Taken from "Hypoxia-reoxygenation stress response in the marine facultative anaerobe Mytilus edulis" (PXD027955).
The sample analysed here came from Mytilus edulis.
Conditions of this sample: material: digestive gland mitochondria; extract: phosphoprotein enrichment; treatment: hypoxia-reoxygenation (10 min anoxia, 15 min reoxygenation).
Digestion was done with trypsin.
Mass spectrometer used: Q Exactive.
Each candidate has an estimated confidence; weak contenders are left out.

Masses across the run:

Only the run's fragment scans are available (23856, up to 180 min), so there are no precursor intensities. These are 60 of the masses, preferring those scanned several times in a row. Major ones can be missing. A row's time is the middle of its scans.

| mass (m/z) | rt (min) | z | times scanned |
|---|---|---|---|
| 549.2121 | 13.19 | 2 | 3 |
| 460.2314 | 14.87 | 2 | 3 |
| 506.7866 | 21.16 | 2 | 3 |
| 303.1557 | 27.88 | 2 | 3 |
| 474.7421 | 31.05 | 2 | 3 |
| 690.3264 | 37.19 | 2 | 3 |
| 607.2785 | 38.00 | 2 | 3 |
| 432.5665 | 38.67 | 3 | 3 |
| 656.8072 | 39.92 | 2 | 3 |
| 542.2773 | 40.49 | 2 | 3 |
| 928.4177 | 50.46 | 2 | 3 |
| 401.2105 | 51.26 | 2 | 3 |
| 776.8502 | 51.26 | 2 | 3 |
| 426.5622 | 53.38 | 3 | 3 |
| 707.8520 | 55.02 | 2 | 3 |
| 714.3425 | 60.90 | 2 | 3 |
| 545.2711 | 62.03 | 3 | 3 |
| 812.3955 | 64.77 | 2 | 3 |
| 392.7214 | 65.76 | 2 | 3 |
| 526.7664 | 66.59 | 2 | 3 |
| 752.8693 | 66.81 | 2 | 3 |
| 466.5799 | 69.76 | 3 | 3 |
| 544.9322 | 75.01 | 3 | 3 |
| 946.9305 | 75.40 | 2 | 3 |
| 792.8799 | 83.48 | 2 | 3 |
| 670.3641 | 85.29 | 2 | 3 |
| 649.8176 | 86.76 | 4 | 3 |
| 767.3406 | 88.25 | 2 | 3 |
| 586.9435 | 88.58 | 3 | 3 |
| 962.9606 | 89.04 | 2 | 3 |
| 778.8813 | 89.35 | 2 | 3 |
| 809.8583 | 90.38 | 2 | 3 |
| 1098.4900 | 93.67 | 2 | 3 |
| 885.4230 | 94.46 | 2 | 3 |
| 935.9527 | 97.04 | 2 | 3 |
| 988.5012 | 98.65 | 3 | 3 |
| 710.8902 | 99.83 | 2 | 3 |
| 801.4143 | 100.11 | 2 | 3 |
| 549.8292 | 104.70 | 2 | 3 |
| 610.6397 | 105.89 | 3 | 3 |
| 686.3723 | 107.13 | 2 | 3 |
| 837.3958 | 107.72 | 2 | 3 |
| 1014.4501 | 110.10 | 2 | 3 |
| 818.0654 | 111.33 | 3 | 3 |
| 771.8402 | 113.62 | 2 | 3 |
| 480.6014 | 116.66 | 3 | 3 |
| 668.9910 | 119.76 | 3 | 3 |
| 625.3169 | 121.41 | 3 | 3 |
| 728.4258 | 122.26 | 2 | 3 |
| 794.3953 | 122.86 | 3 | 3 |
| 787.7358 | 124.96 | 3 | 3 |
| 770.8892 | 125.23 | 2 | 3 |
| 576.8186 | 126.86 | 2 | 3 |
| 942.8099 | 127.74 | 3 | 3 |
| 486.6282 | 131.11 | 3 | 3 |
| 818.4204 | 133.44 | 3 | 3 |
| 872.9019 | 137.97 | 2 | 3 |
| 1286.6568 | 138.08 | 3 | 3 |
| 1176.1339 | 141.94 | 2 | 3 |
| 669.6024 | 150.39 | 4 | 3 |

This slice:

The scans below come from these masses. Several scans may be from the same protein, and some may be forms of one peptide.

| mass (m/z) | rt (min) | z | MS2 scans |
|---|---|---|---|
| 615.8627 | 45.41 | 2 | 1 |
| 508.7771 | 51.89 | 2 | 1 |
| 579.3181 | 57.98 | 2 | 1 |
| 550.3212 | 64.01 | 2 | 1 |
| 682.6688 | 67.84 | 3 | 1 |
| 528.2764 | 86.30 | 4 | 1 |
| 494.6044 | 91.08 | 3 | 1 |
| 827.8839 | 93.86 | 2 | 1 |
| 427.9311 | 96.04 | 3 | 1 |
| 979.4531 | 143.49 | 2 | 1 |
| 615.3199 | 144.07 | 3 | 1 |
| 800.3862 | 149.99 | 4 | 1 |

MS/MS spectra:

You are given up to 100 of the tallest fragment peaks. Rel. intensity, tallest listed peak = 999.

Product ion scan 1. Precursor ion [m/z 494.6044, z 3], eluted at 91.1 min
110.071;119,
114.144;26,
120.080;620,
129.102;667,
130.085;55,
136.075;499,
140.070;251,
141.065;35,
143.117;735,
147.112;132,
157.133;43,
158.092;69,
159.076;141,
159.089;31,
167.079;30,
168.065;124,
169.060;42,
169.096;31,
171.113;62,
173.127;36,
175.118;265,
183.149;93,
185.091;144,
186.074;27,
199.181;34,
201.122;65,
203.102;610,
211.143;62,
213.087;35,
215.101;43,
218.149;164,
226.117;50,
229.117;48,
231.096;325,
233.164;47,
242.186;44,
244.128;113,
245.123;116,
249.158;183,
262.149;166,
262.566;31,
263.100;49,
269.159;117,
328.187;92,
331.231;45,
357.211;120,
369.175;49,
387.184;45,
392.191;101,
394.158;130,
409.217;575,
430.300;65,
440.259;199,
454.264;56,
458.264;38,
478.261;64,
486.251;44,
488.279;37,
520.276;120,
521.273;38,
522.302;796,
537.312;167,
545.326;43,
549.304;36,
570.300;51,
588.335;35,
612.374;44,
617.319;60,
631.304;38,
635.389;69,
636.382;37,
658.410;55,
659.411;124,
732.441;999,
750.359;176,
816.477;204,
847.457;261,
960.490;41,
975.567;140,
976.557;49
Peptide call: TEYLKDPLLFSR
Reliability: high
Peak annotations: immonium F = 120.080, immonium Y = 136.075, y1-NH3 = 158.092, y1 = 175.118, internal PL-CO = 183.149, a2 = 203.102, internal PL = 211.143, b2-H2O = 213.087, b2 = 231.096, internal LK = 242.186, internal KD = 244.128, y2-NH3 = 245.123, y2 = 262.149, internal LKD = 357.211, y3-NH3 = 392.191, b3 = 394.158, y3 = 409.217, internal LKDP = 454.264, y8^2 = 488.279, internal YLKD = 520.276, y4 = 522.302, b5-H2O = 617.319, y5 = 635.389, y6 = 732.441, b6 = 750.359, y7 = 847.457, b8 = 960.490, y8 = 975.567

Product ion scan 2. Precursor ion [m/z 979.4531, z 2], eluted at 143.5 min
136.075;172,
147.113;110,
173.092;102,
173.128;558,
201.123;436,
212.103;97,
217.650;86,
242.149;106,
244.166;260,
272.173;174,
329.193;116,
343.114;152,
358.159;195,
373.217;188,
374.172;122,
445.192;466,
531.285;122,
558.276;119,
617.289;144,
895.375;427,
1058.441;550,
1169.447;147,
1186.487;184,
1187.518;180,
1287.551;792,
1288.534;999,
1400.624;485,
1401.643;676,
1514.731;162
Peptide call: SIEDILTQYYDEDTPR
Reliability: high
Peak annotations: immonium Y = 136.075, a2 = 173.128, b2 = 201.123, y2 = 272.173, internal IED = 358.159, y3 = 373.217, b4 = 445.192, b5 = 558.276, y5 = 617.289, y7 = 895.375, y8 = 1058.441, y9 = 1186.487, y10 = 1287.551, y11 = 1400.624

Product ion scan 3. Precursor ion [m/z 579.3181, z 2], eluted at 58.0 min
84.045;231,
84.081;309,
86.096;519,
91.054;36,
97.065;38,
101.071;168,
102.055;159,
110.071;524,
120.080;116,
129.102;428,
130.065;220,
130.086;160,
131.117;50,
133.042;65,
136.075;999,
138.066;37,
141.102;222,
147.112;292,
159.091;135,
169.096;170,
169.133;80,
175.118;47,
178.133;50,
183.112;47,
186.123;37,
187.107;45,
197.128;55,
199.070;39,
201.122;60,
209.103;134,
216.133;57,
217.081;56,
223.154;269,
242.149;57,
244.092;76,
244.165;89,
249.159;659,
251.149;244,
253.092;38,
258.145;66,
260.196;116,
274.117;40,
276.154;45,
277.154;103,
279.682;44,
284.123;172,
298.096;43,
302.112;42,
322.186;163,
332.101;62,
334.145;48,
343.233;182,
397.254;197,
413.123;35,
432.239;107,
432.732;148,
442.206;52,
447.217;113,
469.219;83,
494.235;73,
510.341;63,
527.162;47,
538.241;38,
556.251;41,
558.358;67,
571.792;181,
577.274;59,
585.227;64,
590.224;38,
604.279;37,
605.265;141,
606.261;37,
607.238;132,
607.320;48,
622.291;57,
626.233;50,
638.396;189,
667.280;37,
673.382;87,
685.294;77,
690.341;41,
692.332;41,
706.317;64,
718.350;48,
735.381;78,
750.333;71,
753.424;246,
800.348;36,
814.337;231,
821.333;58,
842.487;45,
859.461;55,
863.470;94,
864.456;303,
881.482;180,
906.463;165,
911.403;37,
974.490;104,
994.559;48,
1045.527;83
Peptide call: YLQDGALHLK
Reliability: high
Peak annotations: immonium Q-NH3 = 84.045, immonium K-NH3 = 84.081, immonium L/I = 86.096, immonium Q = 101.071, immonium H = 110.071, y1-H2O = 129.102, y1-NH3 = 130.086, immonium Y = 136.075, y1 = 147.112, internal GAL = 242.149, internal DGA = 244.092, a2 = 249.159, y2 = 260.196, b2 = 277.154, internal ALH = 322.186, y3 = 397.254, y8-H2O^2 = 432.239, y8-NH3^2 = 432.732, y4 = 510.341, y6 = 638.396, y7 = 753.424, y8-H2O = 863.470, y8-NH3 = 864.456, y8 = 881.482, y9 = 994.559

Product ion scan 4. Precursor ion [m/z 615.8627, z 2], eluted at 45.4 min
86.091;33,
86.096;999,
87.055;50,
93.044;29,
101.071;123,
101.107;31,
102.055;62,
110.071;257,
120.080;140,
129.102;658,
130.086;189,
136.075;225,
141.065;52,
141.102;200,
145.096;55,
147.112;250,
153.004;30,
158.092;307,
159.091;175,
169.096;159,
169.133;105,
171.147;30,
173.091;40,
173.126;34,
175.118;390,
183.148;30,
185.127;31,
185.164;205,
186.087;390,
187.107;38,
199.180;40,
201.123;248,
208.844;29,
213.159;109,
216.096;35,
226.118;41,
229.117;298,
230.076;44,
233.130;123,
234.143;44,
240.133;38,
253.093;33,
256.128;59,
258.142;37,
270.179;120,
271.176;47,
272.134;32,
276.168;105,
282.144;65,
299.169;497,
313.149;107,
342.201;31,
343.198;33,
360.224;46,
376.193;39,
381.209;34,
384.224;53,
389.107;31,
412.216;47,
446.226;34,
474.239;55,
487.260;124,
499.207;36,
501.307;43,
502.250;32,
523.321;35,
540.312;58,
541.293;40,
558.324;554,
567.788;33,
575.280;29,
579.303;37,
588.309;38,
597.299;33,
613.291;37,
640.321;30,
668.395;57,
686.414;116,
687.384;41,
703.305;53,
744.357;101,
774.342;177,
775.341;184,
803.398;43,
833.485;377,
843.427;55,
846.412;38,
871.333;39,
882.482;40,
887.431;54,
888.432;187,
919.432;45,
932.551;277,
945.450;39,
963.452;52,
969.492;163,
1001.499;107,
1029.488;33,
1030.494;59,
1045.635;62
Peptide call: NALVFKPTNVK
Reliability: high
Peak annotations: immonium L/I = 86.096, a1 = 87.055, immonium K = 101.107, immonium F = 120.080, y1-H2O = 129.102, y1-NH3 = 130.086, y1 = 147.112, a2 = 158.092, b2 = 186.087, a3 = 271.176, b3-NH3 = 282.144, b3 = 299.169, internal PTN = 313.149, y3-NH3 = 343.198, y3 = 360.224, b4-NH3 = 381.209, internal PTNV = 412.216, y9^2 = 523.321, y5-H2O = 540.312, y5-NH3 = 541.293, y5 = 558.324, y6 = 686.414, y7 = 833.485, y8 = 932.551, y9 = 1045.635
Probably mixed in: VEIIANDQGNR/2 at m/z 614.82, with y1 = 175.118, b2 = 229.117, b3 = 342.201, y4 = 474.239, y6 = 703.305, y7 = 774.342, y8 = 887.431

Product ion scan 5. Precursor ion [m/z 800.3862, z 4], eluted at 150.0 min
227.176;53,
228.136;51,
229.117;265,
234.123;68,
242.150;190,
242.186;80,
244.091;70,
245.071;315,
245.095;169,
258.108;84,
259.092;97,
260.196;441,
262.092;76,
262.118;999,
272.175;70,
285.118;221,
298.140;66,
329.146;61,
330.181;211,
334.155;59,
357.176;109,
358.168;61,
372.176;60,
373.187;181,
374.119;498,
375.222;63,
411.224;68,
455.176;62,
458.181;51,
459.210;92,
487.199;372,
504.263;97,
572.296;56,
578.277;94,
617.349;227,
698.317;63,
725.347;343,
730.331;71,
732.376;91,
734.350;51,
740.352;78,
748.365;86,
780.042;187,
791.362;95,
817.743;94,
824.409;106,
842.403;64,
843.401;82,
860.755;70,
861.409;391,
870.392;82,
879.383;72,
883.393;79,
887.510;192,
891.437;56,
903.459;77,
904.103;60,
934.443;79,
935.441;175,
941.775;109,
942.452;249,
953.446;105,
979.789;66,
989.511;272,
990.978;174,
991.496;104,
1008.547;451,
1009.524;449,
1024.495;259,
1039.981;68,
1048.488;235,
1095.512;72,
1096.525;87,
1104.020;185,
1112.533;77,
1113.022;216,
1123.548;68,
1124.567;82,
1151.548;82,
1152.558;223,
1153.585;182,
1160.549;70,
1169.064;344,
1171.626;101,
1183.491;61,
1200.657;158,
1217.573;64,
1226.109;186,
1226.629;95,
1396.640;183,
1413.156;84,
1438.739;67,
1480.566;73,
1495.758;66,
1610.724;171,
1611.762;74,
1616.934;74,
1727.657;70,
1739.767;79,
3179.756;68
Peptide call: none found

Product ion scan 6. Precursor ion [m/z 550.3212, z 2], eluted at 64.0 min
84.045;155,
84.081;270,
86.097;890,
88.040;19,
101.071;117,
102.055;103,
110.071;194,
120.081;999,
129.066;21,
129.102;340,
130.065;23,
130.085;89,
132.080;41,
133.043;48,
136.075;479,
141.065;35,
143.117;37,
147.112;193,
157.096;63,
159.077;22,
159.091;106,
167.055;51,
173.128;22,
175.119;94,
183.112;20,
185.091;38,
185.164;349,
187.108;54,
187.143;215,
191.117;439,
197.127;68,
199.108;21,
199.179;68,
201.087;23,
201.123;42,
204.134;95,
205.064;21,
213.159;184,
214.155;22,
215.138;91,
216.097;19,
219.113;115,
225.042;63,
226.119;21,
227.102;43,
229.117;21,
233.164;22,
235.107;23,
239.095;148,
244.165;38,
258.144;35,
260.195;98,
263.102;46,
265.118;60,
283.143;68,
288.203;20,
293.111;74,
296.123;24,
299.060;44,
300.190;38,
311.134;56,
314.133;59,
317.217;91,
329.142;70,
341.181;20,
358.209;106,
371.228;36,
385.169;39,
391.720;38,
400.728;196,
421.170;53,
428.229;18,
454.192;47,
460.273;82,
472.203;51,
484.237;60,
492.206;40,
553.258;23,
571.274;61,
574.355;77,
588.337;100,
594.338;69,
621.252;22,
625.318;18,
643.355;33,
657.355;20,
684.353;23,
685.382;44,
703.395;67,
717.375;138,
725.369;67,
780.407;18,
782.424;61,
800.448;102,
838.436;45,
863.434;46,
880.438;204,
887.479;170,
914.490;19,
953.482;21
Peptide call: IVSPESAVIGK
Reliability: high
Peak annotations: immonium E-H2O = 84.045, immonium K-NH3 = 84.081, immonium L/I = 86.097, immonium E = 102.055, y1-H2O = 129.102, y1-NH3 = 130.085, y1 = 147.112, a2 = 185.164, y2-NH3 = 187.108, y2 = 204.134, b2 = 213.159, y5^2 = 244.165, internal SAV = 258.144, internal SPE-H2O = 296.123, b3 = 300.190, internal SPE = 314.133, y3 = 317.217, internal SAVI = 371.228, internal PESA = 385.169, y8-H2O^2 = 391.720, y8^2 = 400.728, internal PESAV = 484.237, y6 = 574.355, b7 = 684.353, y7-H2O = 685.382, y7 = 703.395, y8 = 800.448, y9 = 887.479

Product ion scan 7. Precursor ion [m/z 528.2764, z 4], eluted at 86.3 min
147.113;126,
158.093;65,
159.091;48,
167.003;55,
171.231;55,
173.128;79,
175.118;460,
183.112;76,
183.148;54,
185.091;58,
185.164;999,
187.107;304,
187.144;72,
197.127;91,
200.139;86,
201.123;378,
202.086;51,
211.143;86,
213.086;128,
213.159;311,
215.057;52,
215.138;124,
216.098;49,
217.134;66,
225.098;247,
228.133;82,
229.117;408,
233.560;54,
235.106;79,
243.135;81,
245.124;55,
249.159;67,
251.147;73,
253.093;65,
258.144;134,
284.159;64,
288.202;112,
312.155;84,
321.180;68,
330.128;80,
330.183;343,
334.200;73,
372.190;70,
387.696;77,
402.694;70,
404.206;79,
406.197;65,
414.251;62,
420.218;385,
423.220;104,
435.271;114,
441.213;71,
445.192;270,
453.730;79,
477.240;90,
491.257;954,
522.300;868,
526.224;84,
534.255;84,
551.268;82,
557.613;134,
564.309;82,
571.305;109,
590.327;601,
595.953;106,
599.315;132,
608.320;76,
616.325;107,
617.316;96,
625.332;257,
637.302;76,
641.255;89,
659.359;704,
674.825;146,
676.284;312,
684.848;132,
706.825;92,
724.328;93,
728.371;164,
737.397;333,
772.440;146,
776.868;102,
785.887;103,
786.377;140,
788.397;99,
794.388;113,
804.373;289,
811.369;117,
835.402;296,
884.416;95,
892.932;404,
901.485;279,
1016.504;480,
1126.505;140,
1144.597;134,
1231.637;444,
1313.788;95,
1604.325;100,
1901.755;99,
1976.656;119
Peptide call: LVIDVDSHSKDEIHSFIR
Reliability: high
Peak annotations: y1-NH3 = 158.093, y1 = 175.118, a2 = 185.164, internal ID-CO = 201.123, b2 = 213.159, internal EI-CO = 215.138, internal SH = 225.098, internal ID = 229.117, internal SF = 235.106, internal EI = 243.135, internal IH = 251.147, y2 = 288.202, y5-H2O^2 = 321.180, internal DVD = 330.128, y5^2 = 330.183, y3 = 435.271, y4 = 522.300, y10^2 = 616.325, y5 = 659.359, y11^2 = 684.848, y12^2 = 728.371, y6 = 772.440, y13-H2O^2 = 776.868, y13^2 = 785.887, b14-NH3^2 = 786.377, y14^2 = 835.402, y15-NH3^2 = 884.416, y15^2 = 892.932, y7 = 901.485, y8 = 1016.504, y9 = 1144.597, y10 = 1231.637

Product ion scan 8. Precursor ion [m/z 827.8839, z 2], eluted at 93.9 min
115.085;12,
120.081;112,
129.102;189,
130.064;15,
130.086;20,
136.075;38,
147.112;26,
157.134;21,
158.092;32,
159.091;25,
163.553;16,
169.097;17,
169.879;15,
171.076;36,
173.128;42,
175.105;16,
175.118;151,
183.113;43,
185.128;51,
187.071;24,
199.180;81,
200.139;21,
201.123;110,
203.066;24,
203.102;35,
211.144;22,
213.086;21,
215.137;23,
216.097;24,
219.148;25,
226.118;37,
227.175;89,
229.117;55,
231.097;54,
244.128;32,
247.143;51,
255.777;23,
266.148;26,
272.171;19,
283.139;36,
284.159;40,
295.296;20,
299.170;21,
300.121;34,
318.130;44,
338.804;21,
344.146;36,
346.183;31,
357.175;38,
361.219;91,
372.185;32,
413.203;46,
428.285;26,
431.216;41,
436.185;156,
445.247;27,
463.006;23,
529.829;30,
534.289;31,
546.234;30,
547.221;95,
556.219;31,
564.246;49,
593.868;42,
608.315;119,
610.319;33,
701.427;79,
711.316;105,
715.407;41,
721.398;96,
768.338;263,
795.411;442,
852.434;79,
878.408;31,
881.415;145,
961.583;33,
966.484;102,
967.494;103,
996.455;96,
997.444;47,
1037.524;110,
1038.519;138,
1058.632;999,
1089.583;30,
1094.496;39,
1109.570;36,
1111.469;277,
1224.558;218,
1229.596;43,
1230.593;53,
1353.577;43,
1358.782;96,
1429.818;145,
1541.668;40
Peptide call: no peptide assigned

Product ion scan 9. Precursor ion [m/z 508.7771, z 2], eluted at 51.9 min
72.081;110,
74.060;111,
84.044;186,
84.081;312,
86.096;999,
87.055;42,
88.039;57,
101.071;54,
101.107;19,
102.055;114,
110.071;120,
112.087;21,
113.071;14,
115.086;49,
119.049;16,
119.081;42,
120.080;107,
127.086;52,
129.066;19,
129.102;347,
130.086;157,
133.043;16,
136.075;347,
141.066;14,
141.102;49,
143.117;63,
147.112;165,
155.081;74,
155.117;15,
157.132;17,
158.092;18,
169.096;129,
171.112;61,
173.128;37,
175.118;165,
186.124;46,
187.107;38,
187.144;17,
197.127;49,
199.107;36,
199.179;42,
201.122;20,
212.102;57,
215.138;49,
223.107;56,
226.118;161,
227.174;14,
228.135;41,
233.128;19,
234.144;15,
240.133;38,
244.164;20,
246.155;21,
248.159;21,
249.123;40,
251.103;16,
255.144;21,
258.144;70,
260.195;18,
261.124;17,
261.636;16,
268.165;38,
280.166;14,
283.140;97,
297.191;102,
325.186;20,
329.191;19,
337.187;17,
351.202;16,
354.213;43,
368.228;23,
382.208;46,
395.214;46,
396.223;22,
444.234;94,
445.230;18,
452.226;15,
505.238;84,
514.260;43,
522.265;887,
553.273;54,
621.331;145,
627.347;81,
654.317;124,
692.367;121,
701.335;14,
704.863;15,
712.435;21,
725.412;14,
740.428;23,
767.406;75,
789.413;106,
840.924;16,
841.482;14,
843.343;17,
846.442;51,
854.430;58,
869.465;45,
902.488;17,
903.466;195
Peptide call: GLPGAMTEIK
Reliability: fairly high
Peak annotations: immonium T = 74.060, immonium E-H2O = 84.044, immonium K-NH3 = 84.081, immonium L/I = 86.096, immonium K = 101.107, immonium E = 102.055, y1-H2O = 129.102, y1-NH3 = 130.086, a2 = 143.117, y1 = 147.112, b2 = 171.112, internal PGA = 226.118, y2 = 260.195, b3 = 268.165, a4 = 297.191, b4 = 325.186, a5 = 368.228, b5 = 396.223, y5 = 621.331, y6 = 692.367, y8 = 846.442

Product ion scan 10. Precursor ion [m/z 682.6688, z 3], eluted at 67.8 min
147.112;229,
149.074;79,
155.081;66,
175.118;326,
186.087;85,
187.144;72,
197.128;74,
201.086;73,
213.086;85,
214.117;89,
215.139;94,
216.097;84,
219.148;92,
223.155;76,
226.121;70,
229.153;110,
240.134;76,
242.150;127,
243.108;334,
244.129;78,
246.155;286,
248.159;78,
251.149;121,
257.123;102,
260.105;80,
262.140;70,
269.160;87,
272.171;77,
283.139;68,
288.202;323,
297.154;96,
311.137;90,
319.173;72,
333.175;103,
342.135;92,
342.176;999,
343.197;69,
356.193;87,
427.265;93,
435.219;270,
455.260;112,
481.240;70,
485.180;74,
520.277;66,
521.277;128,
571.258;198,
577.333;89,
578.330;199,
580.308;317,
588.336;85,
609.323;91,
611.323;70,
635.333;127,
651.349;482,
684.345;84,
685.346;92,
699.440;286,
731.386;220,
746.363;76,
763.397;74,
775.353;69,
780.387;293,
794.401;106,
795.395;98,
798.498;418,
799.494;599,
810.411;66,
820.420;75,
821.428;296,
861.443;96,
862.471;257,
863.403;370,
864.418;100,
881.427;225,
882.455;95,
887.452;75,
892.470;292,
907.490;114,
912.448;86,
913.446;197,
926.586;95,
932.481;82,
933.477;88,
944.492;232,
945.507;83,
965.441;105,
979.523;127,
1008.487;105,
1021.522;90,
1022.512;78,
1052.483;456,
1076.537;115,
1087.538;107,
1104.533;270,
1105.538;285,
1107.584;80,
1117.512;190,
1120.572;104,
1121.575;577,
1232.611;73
Peptide call: HLTEVAETISSDQSISNSK
Reliability: high
Peak annotations: y1 = 147.112, a2 = 223.155, b2 = 251.149, y4 = 435.219, b4 = 481.240, b5 = 580.308, y6 = 635.333, b6 = 651.349, y7-NH3 = 746.363, y7 = 763.397, b7 = 780.387, b8 = 881.427, y9 = 965.441, y10 = 1052.483

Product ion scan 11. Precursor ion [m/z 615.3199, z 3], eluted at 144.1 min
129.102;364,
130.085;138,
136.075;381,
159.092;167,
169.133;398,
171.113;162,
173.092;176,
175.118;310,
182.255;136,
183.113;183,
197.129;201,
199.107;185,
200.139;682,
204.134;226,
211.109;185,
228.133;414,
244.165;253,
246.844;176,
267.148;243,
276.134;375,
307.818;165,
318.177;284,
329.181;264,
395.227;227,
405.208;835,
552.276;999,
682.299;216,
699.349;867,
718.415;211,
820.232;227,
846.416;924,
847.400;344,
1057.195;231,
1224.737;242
Peptide call: NLTPTPVFQFFFSNGK
Reliability: high
Peak annotations: y1-H2O = 129.102, y1-NH3 = 130.085, internal PV-CO = 169.133, internal TP-CO = 171.113, internal PV = 197.129, internal TP = 199.107, a2 = 200.139, y2 = 204.134, b2-NH3 = 211.109, b2 = 228.133, internal FQ = 276.134, y3 = 318.177, b3 = 329.181, internal PTPV = 395.227, y4 = 405.208, y5 = 552.276, y6 = 699.349, y7 = 846.416

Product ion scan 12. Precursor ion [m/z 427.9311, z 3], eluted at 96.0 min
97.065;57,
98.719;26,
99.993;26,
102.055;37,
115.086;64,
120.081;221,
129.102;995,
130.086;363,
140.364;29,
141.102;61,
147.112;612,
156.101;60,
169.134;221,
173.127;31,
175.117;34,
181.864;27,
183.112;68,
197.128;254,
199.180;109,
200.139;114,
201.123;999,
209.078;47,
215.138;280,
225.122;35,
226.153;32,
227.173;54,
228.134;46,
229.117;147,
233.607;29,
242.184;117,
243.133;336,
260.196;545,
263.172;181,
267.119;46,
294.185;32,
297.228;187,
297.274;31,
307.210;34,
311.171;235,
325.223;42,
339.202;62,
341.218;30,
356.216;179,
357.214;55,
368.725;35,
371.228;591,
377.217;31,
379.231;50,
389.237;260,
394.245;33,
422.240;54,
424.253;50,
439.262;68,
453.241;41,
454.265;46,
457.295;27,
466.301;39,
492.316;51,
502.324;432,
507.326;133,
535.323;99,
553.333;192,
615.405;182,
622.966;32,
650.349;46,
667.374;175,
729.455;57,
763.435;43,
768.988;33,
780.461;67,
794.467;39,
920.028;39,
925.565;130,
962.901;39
Peptide call: DLKPVNLLEIK
Reliability: high
Peak annotations: immonium E = 102.055, y1-H2O = 129.102, y1-NH3 = 130.086, y1 = 147.112, internal PV-CO = 169.134, internal PV = 197.128, internal LL-CO = 199.180, internal NL-CO = 200.139, a2 = 201.123, internal LE-CO = 215.138, internal LE-H2O = 225.122, internal KP = 226.153, internal LL = 227.173, internal NL = 228.134, b2 = 229.117, y2-H2O = 242.184, internal LE = 243.133, y2 = 260.196, internal PVN = 311.171, internal KPV = 325.223, b3-H2O = 339.202, internal NLL = 341.218, y6-H2O^2 = 356.216, b3 = 357.214, y3-H2O = 371.228, y3 = 389.237, internal PVNL = 424.253, internal KPVN = 439.262, b4 = 454.265, y4 = 502.324, b5-H2O = 535.323, b5 = 553.333, y5 = 615.405, b6-NH3 = 650.349, b6 = 667.374, y6 = 729.455, b7-NH3 = 763.435, b7 = 780.461, y8 = 925.565

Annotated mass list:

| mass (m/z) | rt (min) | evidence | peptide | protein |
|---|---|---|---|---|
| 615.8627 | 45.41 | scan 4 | NALVFKPTNVK | VWA7 N-terminal domain-containing protein (A0A8S3UQD6) |
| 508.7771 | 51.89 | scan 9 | GLPGAMTEIK | DNA 3'-5' helicase (A0A8S3VM23) |
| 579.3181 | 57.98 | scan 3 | YLQDGALHLK | Small ribosomal subunit protein mS25 (A0A8S3SXW2) |
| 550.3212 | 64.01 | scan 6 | IVSPESAVIGK | VWA7 N-terminal domain-containing protein (A0A8S3UQD6) |
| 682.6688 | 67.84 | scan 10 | HLTEVAETISSDQSISNSK | inositol-phosphate phosphatase (A0A8S3T057) |
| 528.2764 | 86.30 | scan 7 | LVIDVDSHSKDEIHSFIR | Small ribosomal subunit protein mS25 (A0A8S3SXW2) |
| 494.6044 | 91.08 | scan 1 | TEYLKDPLLFSR | RP-S18 (A0A8S3STZ8) |
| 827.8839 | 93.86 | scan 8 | no label | - |
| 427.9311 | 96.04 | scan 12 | DLKPVNLLEIK | inositol-phosphate phosphatase (A0A8S3T057) |
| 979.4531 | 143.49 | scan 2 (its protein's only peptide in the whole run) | SIEDILTQYYDEDTPR | Methyltransferase type 11 domain-containing protein (A0A8S3SDM0) (rests on one peptide) |
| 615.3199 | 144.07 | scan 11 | NLTPTPVFQFFFSNGK | Small ribosomal subunit protein mS25 (A0A8S3SXW2) |
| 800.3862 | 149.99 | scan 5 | no label | - |

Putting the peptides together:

- Scans 3, 7 and 11: 3 peptides of Small ribosomal subunit protein mS25 (MEDL_35000, A0A8S3SXW2). These scans cover residues 13-22, 69-84 and 86-103 of its 165 residues.
- Scans 4 and 6: 2 peptides of VWA7 N-terminal domain-containing protein (MEDL_55518, A0A8S3UQD6). These scans cover residues 374-384 and 387-397 of its 672 residues.
- Scans 10 and 12: 2 peptides of inositol-phosphate phosphatase (MEDL_39721, A0A8S3T057). These scans cover residues 116-126 and 131-149 of its 343 residues.